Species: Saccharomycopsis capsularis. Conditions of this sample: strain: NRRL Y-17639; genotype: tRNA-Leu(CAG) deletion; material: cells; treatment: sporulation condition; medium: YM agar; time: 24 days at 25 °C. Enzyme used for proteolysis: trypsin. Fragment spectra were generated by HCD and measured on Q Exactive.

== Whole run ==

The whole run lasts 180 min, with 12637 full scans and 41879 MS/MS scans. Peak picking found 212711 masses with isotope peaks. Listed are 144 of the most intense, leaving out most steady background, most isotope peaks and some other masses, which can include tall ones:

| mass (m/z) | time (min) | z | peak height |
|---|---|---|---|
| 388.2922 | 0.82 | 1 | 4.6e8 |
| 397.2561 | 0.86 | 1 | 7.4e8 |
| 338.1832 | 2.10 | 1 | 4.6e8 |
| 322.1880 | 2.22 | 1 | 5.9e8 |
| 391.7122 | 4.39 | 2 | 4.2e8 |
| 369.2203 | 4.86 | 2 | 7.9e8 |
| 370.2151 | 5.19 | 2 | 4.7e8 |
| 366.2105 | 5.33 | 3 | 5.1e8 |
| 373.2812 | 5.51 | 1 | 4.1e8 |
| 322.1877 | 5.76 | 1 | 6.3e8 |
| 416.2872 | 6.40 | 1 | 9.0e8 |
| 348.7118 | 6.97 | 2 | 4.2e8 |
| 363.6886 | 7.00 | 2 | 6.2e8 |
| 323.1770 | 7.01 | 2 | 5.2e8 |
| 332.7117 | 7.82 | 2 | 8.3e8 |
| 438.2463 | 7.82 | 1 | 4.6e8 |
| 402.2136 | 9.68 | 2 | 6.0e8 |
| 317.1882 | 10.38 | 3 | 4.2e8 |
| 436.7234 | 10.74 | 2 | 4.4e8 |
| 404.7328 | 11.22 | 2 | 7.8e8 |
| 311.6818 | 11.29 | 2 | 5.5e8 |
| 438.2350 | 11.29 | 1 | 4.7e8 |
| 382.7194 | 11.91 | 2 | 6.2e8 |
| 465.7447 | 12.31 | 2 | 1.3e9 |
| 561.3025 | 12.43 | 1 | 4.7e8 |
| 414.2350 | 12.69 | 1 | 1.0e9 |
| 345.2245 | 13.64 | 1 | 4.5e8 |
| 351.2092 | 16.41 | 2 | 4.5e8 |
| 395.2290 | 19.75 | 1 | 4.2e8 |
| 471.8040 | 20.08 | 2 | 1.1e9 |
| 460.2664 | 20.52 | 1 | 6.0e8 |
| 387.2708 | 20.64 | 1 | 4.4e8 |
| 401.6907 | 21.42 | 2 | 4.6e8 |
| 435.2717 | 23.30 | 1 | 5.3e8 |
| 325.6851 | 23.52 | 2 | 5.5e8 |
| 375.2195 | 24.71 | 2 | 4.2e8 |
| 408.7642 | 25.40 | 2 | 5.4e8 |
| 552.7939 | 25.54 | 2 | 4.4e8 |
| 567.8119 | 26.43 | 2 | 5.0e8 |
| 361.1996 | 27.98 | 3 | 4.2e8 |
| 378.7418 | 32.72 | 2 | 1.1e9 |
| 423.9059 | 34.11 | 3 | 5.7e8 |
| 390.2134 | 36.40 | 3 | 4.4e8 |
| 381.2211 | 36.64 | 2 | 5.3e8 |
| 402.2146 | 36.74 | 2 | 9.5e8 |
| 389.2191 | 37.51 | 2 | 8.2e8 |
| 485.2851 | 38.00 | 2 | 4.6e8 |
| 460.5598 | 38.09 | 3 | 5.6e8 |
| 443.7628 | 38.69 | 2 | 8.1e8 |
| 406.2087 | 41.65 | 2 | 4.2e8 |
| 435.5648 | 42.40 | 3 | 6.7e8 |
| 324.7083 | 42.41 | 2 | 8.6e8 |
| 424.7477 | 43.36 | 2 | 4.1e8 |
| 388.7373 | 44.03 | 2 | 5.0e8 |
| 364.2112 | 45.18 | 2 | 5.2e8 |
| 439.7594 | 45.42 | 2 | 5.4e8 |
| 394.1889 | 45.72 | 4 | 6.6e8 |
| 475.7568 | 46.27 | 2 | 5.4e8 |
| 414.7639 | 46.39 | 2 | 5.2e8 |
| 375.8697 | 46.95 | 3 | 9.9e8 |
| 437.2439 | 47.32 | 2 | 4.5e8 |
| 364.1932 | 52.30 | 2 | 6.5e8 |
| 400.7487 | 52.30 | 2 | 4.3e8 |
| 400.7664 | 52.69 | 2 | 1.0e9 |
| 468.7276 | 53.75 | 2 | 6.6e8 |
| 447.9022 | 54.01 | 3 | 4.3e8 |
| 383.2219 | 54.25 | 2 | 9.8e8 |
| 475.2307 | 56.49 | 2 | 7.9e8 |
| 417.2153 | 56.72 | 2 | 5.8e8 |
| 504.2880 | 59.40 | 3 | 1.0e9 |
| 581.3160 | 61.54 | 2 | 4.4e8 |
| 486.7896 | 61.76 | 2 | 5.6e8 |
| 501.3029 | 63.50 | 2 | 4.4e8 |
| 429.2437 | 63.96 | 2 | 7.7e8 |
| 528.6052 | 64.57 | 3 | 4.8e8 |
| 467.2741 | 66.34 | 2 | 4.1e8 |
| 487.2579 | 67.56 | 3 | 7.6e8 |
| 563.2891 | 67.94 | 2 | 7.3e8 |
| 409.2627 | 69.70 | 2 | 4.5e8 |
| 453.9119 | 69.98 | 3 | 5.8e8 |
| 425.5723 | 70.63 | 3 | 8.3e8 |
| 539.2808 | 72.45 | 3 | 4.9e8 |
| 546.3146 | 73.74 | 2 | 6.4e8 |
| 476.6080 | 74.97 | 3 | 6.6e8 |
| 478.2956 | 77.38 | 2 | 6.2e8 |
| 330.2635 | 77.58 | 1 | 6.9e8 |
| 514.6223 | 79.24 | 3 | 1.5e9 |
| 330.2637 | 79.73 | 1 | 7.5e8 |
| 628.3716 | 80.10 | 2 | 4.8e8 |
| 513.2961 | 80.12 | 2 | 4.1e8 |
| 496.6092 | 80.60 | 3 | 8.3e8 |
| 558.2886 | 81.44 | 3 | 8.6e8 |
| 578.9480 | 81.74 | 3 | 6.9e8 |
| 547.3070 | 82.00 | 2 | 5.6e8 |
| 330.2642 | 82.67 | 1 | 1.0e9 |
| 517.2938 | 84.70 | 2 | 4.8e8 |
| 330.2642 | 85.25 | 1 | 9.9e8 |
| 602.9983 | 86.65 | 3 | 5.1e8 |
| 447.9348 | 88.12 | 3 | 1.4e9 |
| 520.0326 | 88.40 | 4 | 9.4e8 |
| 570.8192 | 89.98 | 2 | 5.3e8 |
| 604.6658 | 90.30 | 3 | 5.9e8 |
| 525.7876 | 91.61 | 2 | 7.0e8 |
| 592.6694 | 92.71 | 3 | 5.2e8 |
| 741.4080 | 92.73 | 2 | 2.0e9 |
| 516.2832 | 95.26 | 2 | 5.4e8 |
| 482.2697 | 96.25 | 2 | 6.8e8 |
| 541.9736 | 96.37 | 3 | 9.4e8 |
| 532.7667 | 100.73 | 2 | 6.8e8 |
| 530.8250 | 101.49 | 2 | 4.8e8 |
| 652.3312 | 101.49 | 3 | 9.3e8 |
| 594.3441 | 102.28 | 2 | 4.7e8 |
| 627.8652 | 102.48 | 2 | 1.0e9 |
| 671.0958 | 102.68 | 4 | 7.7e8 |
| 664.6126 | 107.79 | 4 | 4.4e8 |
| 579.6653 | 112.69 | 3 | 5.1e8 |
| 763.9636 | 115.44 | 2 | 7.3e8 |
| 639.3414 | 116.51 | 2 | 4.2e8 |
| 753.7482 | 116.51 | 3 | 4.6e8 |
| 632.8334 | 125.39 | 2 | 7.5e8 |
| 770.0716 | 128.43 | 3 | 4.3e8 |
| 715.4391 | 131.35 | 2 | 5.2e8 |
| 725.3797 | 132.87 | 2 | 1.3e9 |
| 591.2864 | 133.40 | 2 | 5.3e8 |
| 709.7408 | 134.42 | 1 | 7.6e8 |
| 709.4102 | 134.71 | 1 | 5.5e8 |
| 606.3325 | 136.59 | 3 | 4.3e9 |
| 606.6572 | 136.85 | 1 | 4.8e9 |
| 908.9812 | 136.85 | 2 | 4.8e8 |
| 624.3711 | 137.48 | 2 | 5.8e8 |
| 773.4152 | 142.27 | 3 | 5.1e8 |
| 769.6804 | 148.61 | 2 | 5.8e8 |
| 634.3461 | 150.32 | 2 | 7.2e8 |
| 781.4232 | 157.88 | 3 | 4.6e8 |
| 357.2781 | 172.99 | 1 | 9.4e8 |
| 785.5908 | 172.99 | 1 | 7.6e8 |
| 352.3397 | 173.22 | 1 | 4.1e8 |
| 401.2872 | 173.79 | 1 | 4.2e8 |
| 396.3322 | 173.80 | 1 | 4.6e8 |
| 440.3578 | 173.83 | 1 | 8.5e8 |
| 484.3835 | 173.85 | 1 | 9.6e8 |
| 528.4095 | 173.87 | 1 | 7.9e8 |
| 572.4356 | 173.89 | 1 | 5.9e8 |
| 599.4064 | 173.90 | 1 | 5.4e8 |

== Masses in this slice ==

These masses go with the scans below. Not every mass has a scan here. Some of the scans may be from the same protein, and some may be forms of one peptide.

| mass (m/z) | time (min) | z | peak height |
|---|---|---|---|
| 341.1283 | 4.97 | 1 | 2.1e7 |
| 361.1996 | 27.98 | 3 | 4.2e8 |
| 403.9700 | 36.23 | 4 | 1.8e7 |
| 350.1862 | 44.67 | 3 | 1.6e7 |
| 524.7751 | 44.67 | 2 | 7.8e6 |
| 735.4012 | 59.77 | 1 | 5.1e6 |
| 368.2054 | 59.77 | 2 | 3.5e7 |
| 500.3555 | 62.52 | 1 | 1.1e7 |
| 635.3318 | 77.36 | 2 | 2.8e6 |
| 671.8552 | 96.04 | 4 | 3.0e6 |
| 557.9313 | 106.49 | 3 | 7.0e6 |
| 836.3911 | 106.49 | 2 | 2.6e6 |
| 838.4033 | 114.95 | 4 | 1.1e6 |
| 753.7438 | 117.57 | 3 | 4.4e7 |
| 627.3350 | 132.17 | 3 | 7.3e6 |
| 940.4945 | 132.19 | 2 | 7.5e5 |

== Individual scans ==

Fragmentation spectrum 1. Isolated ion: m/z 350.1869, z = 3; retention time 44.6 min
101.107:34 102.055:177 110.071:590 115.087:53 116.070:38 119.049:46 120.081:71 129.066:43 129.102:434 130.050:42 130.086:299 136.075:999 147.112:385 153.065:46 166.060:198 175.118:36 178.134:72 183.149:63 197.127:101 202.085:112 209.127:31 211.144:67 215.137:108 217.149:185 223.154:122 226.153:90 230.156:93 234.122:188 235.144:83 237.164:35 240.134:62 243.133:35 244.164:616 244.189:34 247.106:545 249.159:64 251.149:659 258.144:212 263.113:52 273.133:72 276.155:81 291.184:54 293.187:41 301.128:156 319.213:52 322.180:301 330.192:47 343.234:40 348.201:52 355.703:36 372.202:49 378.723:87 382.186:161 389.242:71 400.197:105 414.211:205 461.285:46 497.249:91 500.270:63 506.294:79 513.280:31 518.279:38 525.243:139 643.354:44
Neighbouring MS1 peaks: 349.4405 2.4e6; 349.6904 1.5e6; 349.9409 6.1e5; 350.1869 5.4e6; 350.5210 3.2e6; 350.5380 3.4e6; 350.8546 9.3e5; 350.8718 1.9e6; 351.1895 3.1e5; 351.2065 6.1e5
Peptide matches:
* EYLHYVPK (99%)
Source protein: RP41 (DASC09_014330, A0AAV5QIY5, Saccharomycopsis crataegensis)
Peak annotations: 136.08 imm Y, 251.15 int. LH, 244.16 y2, 110.07 imm H, 129.10 y1-H2O, 147.11 y1, 322.18 y5²⁺, 130.09 y1-NH3, 414.21 int. YLH, 102.06 a1, 301.13 int. HY, 525.24 b4-H2O, 223.15 int. LH-CO, 400.20 int. HYV, 197.13 int. VP, 497.25 int. HYVP, 226.15 y2-H2O, 378.72 y6²⁺, 506.29 y4, 273.13 int. HY-CO, 643.35 y5, 343.23 y3, 101.11 imm K, 513.28 int. LHYV

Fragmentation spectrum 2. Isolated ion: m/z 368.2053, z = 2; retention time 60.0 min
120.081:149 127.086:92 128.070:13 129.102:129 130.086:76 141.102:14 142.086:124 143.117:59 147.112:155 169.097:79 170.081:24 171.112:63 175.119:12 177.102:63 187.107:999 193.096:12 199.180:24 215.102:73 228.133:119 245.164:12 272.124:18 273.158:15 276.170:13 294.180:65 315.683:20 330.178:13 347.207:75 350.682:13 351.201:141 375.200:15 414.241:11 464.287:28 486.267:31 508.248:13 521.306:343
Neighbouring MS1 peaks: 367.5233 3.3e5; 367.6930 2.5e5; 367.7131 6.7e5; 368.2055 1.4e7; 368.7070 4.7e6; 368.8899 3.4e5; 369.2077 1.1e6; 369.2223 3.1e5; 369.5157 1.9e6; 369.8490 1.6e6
Peptide matches:
* DVGLGFK (95%)
Source protein: RP41 (DASC09_014330, A0AAV5QIY5, Saccharomycopsis crataegensis)
Peak annotations: 187.11 a2, 521.31 y5, 147.11 y1, 120.08 imm F, 351.20 y3, 129.10 y1-H2O, 228.13 int. GLG, 130.09 y1-NH3, 215.10 b2, 294.18 y2, 171.11 int. GL, 143.12 int. GL-CO, 464.29 y4, 272.12 b3, 375.20 int. GLGF, 276.17 y2-H2O

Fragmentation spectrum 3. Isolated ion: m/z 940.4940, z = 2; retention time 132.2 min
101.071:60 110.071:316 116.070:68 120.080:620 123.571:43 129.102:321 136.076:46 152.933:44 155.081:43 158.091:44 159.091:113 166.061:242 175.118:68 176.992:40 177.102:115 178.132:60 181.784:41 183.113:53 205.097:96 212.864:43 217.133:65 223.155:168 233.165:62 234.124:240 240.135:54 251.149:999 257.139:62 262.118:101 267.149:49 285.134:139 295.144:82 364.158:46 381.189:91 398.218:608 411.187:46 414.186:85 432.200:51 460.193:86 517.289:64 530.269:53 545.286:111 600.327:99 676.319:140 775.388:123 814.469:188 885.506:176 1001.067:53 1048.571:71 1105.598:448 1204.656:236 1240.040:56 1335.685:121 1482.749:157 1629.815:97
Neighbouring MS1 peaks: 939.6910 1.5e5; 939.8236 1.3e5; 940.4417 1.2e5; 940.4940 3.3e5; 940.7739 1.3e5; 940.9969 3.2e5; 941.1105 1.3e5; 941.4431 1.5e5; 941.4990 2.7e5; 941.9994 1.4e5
Peptide matches:
* LHFFMVGYAPLTSIGAR (99%)
Source protein: Tubulin beta chain (Q9HGV8, Saccharomycopsis capsularis)
Peak annotations: 251.15 b2, 120.08 imm F, 398.22 b3, 1105.60 y11, 110.07 imm H, 1204.66 y12, 814.47 y8, 885.51 y9, 223.16 a2, 1482.75 y14, 676.32 b5, 285.13 int. HF, 775.39 b6, 1335.69 y13, 545.29 b4, 1629.82 y15, 1048.57 y10, 175.12 y1, 517.29 a4, 257.14 int. HF-CO, 432.20 int. HFF, 136.08 imm Y, 158.09 y1-NH3

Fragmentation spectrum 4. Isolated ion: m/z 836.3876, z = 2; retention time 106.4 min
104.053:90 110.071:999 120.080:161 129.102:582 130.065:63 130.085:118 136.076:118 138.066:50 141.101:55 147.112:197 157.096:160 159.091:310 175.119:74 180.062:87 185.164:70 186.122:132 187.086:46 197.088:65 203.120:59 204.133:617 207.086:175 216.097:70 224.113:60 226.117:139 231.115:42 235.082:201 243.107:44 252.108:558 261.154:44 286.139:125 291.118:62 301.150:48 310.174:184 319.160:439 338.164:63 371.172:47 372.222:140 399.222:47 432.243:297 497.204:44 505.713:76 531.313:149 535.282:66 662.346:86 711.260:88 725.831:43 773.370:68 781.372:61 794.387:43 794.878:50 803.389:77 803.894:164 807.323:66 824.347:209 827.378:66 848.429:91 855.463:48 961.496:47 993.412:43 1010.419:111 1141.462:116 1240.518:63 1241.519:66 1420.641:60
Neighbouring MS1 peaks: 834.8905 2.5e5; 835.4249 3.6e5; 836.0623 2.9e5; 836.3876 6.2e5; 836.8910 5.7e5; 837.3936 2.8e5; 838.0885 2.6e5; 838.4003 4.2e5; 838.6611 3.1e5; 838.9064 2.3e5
Peptide matches:
* HNTAD[Carbamidomethyl]DLWMVIDGK (35%)
* HNTADD[Carbamidomethyl]LWMVIDGK (35%)
Source protein: Cyb5 protein (DASC09_026650, A0AAV5QLD2, Saccharomycopsis crataegensis), if the peptide is right
Peak annotations (top candidate): 110.07 imm H, 204.13 y2, 129.10 y1-H2O, 252.11 b2, 319.16 y3, 159.09 imm W, 432.24 y4, 824.35 b7, 235.08 b2-NH3, 147.11 y1, 531.31 y5, 186.12 y2-H2O, 286.14 int. IDG, 130.09 y1-NH3, 1141.46 b9, 1010.42 b8, 848.43 y7, 104.05 imm M, 711.26 b6, 662.35 y6, 505.71 b8²⁺, 216.10 int. NT, 1241.52 b10+i, 827.38 parent-H2O²⁺, 807.32 b7-NH3, 1240.52 b10, 224.11 a2, 203.12 int. MV-CO, 301.15 y3-H2O, 961.50 y8, 497.20 b8-NH3²⁺, 993.41 b8-NH3, 725.83 b12-H2O²⁺, 231.12 int. MV

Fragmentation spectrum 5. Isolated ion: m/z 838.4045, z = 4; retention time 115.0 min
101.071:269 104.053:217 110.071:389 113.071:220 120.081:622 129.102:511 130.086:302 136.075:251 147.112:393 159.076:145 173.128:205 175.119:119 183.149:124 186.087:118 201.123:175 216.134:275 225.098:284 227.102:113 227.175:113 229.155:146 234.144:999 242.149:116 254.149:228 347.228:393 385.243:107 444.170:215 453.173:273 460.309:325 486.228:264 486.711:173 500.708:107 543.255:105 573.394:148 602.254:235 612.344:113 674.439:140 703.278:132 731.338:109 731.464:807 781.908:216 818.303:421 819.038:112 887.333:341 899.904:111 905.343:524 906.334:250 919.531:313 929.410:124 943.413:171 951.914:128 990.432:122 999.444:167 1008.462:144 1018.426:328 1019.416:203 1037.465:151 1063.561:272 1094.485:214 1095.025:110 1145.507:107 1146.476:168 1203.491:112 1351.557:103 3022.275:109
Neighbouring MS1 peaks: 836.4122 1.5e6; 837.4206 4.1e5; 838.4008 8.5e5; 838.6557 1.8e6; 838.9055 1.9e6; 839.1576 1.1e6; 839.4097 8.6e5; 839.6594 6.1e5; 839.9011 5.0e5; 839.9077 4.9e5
Peptide matches:
* REAEGC[Carbamidomethyl]DSLQGFQISHSLGGGTGSGMGTLLISK (99%)
Source protein: Tubulin beta chain (Q9HGV8, Saccharomycopsis capsularis)
Peak annotations: 234.14 y2, 731.46 y7, 120.08 imm F, 905.34 b8, 129.10 y1-H2O, 818.30 b7, 347.23 y3, 147.11 y1, 110.07 imm H, 887.33 b8-H2O, 1018.43 b9, 460.31 y4, 919.53 y9, 130.09 y1-NH3, 225.10 int. SH, 216.13 y2-H2O, 453.17 b8²⁺, 1063.56 y11, 101.07 imm Q, 486.23 b4, 602.25 b11²⁺, 104.05 imm M, 444.17 b8-H2O²⁺, 173.13 int. SL-CO, 201.12 int. SL, 943.41 b17-NH3²⁺, 1146.48 b10, 999.44 b18-H2O²⁺, 573.39 y5, 159.08 int. GT, 1008.46 b18²⁺, 674.44 y6, 703.28 b6, 951.91 b17²⁺, 990.43 a9, 186.09 int. QG, 242.15 int. LQ, 227.18 int. LL, 1203.49 b11, 899.90 b16-NH3²⁺, 385.24 int. GTLL, 500.71 b9-H2O²⁺, 543.26 b5

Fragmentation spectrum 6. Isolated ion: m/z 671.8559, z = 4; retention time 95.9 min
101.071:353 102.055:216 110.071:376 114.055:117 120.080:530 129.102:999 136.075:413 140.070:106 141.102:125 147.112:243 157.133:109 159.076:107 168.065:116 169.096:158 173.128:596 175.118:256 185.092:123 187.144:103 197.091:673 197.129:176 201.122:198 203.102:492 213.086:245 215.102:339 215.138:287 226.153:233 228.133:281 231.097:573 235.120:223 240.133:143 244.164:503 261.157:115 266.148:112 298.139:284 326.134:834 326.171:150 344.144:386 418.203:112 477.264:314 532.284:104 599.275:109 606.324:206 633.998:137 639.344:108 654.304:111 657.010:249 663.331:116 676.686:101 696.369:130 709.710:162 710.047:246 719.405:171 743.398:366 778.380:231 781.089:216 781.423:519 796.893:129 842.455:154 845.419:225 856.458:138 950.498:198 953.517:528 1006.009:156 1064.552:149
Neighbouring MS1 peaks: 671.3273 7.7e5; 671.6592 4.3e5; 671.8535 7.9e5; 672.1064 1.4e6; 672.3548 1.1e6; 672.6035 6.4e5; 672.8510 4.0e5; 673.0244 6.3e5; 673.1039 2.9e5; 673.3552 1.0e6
Peptide matches:
* [Acetyl]-ATELTVQSEKAFQKQPHIFTNPK (99%)
Source protein: RP41 (DASC09_014330, A0AAV5QIY5, Saccharomycopsis crataegensis)
Peak annotations: 129.10 y1-H2O, 326.13 b3-H2O, 197.09 b2-H2O, 173.13 int. TV-CO, 231.10 int. TE, 120.08 imm F, 953.52 y8, 781.42 y20³⁺+i, 244.16 y2, 203.10 int. TE-CO, 344.14 b3, 110.07 imm H, 743.40 y19³⁺, 101.07 imm Q, 215.10 b2, 477.26 y8²⁺, 215.14 int. LT, 228.13 int. VQ, 710.05 y18³⁺+i, 213.09 int. TE-H2O, 147.11 y1, 226.15 y2-H2O, 235.12 int. PH, 102.06 imm E, 781.09 y20³⁺, 606.32 y5, 201.12 int. TV, 950.50 y16²⁺, 197.13 int. LT-H2O, 719.41 y6, 709.71 y18³⁺, 1006.01 y17-NH3²⁺, 842.46 y14²⁺, 1064.55 y9-NH3, 856.46 y7, 634.00 y16³⁺, 114.06 b1, 261.16 int. IF, 639.34 b6-H2O, 532.28 y9-H2O²⁺, 187.14 int. LT-CO, 676.69 y17³⁺

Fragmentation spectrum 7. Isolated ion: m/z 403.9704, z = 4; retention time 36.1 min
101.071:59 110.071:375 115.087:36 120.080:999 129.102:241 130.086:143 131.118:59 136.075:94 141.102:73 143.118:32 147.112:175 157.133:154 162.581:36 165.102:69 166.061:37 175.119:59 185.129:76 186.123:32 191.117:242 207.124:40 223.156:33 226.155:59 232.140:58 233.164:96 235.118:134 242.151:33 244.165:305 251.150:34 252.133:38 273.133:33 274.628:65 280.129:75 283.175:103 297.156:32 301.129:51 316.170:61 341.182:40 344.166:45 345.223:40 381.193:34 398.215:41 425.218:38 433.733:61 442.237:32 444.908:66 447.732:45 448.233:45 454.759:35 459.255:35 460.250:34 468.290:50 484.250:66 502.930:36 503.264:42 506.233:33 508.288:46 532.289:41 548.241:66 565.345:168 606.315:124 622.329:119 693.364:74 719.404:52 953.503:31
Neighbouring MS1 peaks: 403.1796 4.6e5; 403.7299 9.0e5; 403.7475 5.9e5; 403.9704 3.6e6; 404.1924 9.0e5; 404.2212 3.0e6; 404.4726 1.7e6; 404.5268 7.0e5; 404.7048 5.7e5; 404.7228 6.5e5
Compared with scan 6, this peptide measures about 1071.54 Da lighter. Shared peaks include that scan's y1, y2, y5, y6 and y8.
Peptide matches:
* AFQK[Carbamidomethyl]QPHIFTNPK (65%)
Source protein: RP41 (DASC09_014330, A0AAV5QIY5, Saccharomycopsis crataegensis), if the peptide is right
Peak annotations: 120.08 imm F, 110.07 imm H, 244.17 y2, 191.12 a2, 129.10 y1-H2O, 147.11 y1, 130.09 y1-NH3, 235.12 int. PH, 606.32 y5, 226.16 y2-H2O, 101.07 imm Q, 719.40 y6, 448.23 b7²⁺+i, 447.73 b7²⁺, 398.22 int. HIF, 532.29 b4, 341.18 y3-NH3, 207.12 int. PH-CO, 459.26 y4, 251.15 int. HI, 223.16 int. HI-CO, 442.24 int. QK[Carbamidomethyl]Q, 953.50 y8

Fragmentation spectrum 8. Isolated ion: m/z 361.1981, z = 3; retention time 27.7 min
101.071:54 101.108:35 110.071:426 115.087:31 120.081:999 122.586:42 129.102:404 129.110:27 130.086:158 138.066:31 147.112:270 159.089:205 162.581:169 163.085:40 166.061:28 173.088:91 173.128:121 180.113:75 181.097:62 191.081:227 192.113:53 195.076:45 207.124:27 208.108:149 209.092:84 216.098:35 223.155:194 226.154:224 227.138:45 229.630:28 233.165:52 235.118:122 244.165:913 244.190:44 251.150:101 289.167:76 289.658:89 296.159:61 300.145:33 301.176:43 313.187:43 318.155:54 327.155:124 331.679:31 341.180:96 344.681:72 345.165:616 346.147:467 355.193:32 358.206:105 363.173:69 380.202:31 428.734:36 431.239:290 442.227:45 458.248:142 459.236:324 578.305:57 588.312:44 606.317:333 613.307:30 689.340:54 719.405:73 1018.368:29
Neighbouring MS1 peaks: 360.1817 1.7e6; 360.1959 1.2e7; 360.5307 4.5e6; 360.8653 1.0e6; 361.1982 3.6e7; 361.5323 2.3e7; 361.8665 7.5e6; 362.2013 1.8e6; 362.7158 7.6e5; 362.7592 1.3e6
Relative to scan 6, the neutral mass is about 1602.82 Da lighter. Recurring here: scan 6's y1, y2, y5 and y6.
Peptide matches:
* QPHIFTNPK (99%)
Source protein: RP41 (DASC09_014330, A0AAV5QIY5, Saccharomycopsis crataegensis)
Peak annotations: 120.08 imm F, 244.17 y2, 345.17 b3-H2O, 346.15 b3-NH3, 110.07 imm H, 129.10 y1-H2O, 606.32 y5, 459.24 b4-NH3, 147.11 y1, 226.15 y2-H2O, 223.16 int. HI-CO, 130.09 y1-NH3, 208.11 b2-H2O, 458.25 b4-H2O, 235.12 int. PH, 358.21 y3, 251.15 int. HI, 341.18 y3-NH3, 173.09 b3-H2O²⁺, 209.09 b2-NH3, 719.41 y6, 363.17 b3, 101.07 a1, 227.14 y2-NH3, 442.23 y4-NH3, 588.31 y5-H2O, 122.59 y2²⁺, 428.73 y7²⁺, 216.10 int. TN, 101.11 imm K, 355.19 parent-H2O³⁺, 229.63 b4-H2O²⁺, 207.12 int. PH-CO

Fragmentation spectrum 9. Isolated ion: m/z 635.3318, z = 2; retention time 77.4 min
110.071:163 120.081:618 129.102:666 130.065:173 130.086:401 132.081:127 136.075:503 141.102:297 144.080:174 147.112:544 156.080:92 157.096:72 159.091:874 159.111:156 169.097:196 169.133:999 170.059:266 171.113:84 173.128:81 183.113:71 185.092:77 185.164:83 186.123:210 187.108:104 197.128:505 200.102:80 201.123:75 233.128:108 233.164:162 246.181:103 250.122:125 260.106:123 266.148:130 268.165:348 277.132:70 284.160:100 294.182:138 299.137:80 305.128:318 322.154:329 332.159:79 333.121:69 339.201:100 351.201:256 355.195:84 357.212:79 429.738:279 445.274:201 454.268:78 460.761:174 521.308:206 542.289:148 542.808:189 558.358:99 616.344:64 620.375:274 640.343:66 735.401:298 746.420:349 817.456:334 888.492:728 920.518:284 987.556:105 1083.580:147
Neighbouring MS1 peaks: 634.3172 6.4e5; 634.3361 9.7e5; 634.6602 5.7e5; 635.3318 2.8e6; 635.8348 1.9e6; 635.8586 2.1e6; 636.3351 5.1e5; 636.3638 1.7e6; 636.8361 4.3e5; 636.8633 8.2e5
Against scan 2, the neutral mass is about 534.25 Da heavier. Recurring here: scan 2's y1, y2, y3 and y5.
Peptide matches:
* WYK[Carbamidomethyl]DVGLGFK (75%)
Source protein: RP41 (DASC09_014330, A0AAV5QIY5, Saccharomycopsis crataegensis), if the peptide is right
Peak annotations: 159.09 imm W, 129.10 y1-H2O, 120.08 imm F, 147.11 y1, 136.08 imm Y, 130.09 y1-NH3, 322.15 a2, 735.40 y7, 920.52 y8, 620.38 y6, 351.20 y3, 521.31 y5, 460.76 y8²⁺, 542.29 y9²⁺, 1083.58 y9, 294.18 y2

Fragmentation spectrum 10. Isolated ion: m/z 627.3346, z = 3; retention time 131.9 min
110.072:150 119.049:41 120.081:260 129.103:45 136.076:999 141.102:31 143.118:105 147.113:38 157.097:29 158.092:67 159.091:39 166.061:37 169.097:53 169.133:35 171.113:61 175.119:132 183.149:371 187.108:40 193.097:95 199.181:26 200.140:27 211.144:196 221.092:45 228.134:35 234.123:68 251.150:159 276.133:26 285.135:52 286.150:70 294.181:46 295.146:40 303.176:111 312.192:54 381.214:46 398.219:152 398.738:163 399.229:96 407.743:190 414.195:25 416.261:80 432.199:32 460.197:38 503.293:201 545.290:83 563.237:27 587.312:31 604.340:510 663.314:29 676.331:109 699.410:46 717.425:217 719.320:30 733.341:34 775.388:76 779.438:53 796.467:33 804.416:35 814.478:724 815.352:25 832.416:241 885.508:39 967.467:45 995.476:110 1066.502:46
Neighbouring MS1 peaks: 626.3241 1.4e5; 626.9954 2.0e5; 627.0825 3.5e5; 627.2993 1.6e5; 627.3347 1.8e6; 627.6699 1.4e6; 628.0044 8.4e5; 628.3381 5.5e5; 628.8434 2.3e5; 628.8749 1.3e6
Same neutral mass as scan 3, at another charge and at about the same time. Recurring here: that scan's b2, b3, b4, b5, b6, y1, y8 and y9.
Peptide matches:
* LHFFMVGYAPLTSIGAR (99%)
Source protein: Tubulin beta chain (Q9HGV8, Saccharomycopsis capsularis)
Peak annotations: 136.08 imm Y, 814.48 y8, 604.34 y6, 183.15 int. PL-CO, 120.08 imm F, 832.42 b7, 717.43 y7, 503.29 y5, 211.14 int. PL, 407.74 y8²⁺, 398.74 y8-H2O²⁺, 251.15 b2, 398.22 b3, 110.07 imm H, 175.12 y1, 303.18 y3, 995.48 b8, 676.33 b5, 143.12 int. IG-CO, 193.10 int. GY-CO, 545.29 b4, 416.26 y4, 775.39 b6, 286.15 y3-NH3, 158.09 y1-NH3, 171.11 int. IG, 312.19 int. PLT, 169.10 int. AP, 285.14 int. HF, 294.18 int. PLT-H2O, 699.41 y7-H2O, 129.10 int. VG-CO, 221.09 int. GY, 295.15 int. FF, 885.51 y9, 804.42 a7, 796.47 y8-H2O, 141.10 int. AP-CO, 587.31 y6-NH3, 157.10 int. VG

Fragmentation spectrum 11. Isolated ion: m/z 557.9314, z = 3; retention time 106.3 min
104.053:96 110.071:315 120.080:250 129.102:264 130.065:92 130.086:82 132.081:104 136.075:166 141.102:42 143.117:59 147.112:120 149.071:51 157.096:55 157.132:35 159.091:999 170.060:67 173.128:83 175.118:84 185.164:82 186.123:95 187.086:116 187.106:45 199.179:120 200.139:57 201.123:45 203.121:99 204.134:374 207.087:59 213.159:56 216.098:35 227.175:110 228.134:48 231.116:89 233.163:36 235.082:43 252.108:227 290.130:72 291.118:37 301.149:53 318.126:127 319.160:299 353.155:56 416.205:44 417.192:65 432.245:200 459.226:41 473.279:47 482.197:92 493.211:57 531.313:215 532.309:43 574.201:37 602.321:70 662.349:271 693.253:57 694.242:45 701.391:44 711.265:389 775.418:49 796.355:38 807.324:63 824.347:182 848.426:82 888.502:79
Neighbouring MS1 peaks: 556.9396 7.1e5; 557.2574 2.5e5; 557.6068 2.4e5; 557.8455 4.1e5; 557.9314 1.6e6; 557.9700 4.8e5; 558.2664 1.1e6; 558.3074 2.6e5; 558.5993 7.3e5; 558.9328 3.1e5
Peptide matches:
* HNTAD[Carbamidomethyl]DLWMVIDGK (35%)
* HNTADD[Carbamidomethyl]LWMVIDGK (35%)
Source protein: Cyb5 protein (DASC09_026650, A0AAV5QLD2, Saccharomycopsis crataegensis), if the peptide is right
Peak annotations (top candidate): 159.09 imm W, 711.27 b6, 204.13 y2, 110.07 imm H, 319.16 y3, 662.35 y6, 129.10 y1-H2O, 252.11 b2, 531.31 y5, 432.25 y4, 824.35 b7, 318.13 int. WM, 147.11 y1, 203.12 int. MV-CO, 104.05 imm M, 186.12 y2-H2O, 231.12 int. MV, 130.09 y1-NH3, 185.16 int. VI-CO, 848.43 y7, 290.13 int. WM-CO, 417.19 int. WMV, 807.32 b7-NH3, 693.25 b6-H2O, 353.16 b3, 213.16 int. VI, 301.15 y3-H2O, 187.11 y2-NH3, 694.24 b6-NH3, 416.21 y7-NH3²⁺, 235.08 b2-NH3, 459.23 int. MVID, 796.36 a7, 216.10 int. NT

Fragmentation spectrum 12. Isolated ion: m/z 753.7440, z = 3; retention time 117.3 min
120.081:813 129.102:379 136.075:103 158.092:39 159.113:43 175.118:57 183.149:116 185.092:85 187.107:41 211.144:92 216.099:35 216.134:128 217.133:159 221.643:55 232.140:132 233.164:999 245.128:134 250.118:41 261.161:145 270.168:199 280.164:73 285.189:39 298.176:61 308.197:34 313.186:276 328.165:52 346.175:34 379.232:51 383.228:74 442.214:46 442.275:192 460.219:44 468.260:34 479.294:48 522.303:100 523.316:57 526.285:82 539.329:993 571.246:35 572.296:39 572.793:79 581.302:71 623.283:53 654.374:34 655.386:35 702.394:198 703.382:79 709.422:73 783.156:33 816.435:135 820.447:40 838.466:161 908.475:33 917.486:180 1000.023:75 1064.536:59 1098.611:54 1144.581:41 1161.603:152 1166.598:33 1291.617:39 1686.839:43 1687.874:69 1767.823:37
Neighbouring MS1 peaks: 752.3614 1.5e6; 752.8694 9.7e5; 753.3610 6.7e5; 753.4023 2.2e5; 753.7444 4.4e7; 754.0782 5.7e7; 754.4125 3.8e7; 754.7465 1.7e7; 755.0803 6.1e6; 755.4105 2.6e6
Peptide matches:
* FIPSKPLSVEPFTNYPPLGR (99%)
Source protein: Translation elongation factor 1-alpha (A9QGY8, Saccharomycopsis capsularis)
Peak annotations: 233.16 a2, 539.33 y5, 120.08 imm F, 313.19 int. PSK, 270.17 y5²⁺, 702.39 y6, 442.28 y4, 917.49 y8, 217.13 int. PF-CO, 1161.60 y10, 261.16 b2, 816.44 y7, 245.13 int. PF, 232.14 y2, 216.13 int. SK, 183.15 int. IP-CO, 136.08 imm Y, 522.30 y5-NH3, 211.14 int. IP, 185.09 int. PS, 526.29 int. PLSVE, 572.79 y10-NH3²⁺, 1000.02 y18²⁺, 280.16 int. IPS-H2O, 581.30 y10²⁺, 298.18 int. IPS, 1064.54 y9, 175.12 y1, 221.64 y4²⁺, 1098.61 b10, 623.28 int. PFTNY, 328.17 int. PFT-H2O, 460.22 int. PFTN, 159.11 int. SV-CO, 187.11 int. SV, 1144.58 y10-NH3, 572.30 y10-H2O²⁺, 158.09 y1-NH3, 216.10 int. TN, 346.18 int. PFT, 308.20 int. PPL

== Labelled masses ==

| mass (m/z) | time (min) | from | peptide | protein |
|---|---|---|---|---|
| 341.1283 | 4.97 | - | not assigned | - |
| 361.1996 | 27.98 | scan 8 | QPHIFTNPK | RP41 (A0AAV5QIY5) |
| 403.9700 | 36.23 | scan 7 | AFQK[Carbamidomethyl]QPHIFTNPK (uncertain) | RP41 (A0AAV5QIY5), if the peptide is right |
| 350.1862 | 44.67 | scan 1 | EYLHYVPK | RP41 (A0AAV5QIY5) |
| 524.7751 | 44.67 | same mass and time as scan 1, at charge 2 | EYLHYVPK | RP41 (A0AAV5QIY5) |
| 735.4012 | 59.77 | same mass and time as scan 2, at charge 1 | DVGLGFK | RP41 (A0AAV5QIY5) |
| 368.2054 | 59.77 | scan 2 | DVGLGFK | RP41 (A0AAV5QIY5) |
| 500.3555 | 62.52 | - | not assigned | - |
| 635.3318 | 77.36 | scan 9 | WYK[Carbamidomethyl]DVGLGFK (uncertain) | RP41 (A0AAV5QIY5), if the peptide is right |
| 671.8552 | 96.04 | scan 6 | [Acetyl]-ATELTVQSEKAFQKQPHIFTNPK | RP41 (A0AAV5QIY5) |
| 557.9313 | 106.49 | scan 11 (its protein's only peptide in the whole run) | HNTAD[Carbamidomethyl]DLWMVIDGK (only a guess) | Cyb5 protein (A0AAV5QLD2), if the peptide is right (rests on one peptide) |
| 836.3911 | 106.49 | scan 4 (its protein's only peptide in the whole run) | HNTAD[Carbamidomethyl]DLWMVIDGK (only a guess) | Cyb5 protein (A0AAV5QLD2), if the peptide is right (rests on one peptide) |
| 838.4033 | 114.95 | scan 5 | REAEGC[Carbamidomethyl]DSLQGFQISHSLGGGTGSGMGTLLISK | Tubulin beta chain (Q9HGV8) |
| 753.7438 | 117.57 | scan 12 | FIPSKPLSVEPFTNYPPLGR | Translation elongation factor 1-alpha (A9QGY8) |
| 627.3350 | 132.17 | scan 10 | LHFFMVGYAPLTSIGAR | Tubulin beta chain (Q9HGV8) |
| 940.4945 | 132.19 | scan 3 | LHFFMVGYAPLTSIGAR | Tubulin beta chain (Q9HGV8) |

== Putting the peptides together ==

- Scans 1, 2, 6 and 8: 4 peptides of RP41 (DASC09_014330, A0AAV5QIY5, Saccharomycopsis crataegensis). These scans cover residues 2-24, 37-43 and 89-96 of its 156 residues. Scans 7 and 9 may belong here too.
- Scans 3, 5 and 10: 2 peptides of Tubulin beta chain (Q9HGV8, Saccharomycopsis capsularis). These scans cover residues 106-138 and 247-263 of its 350 residues.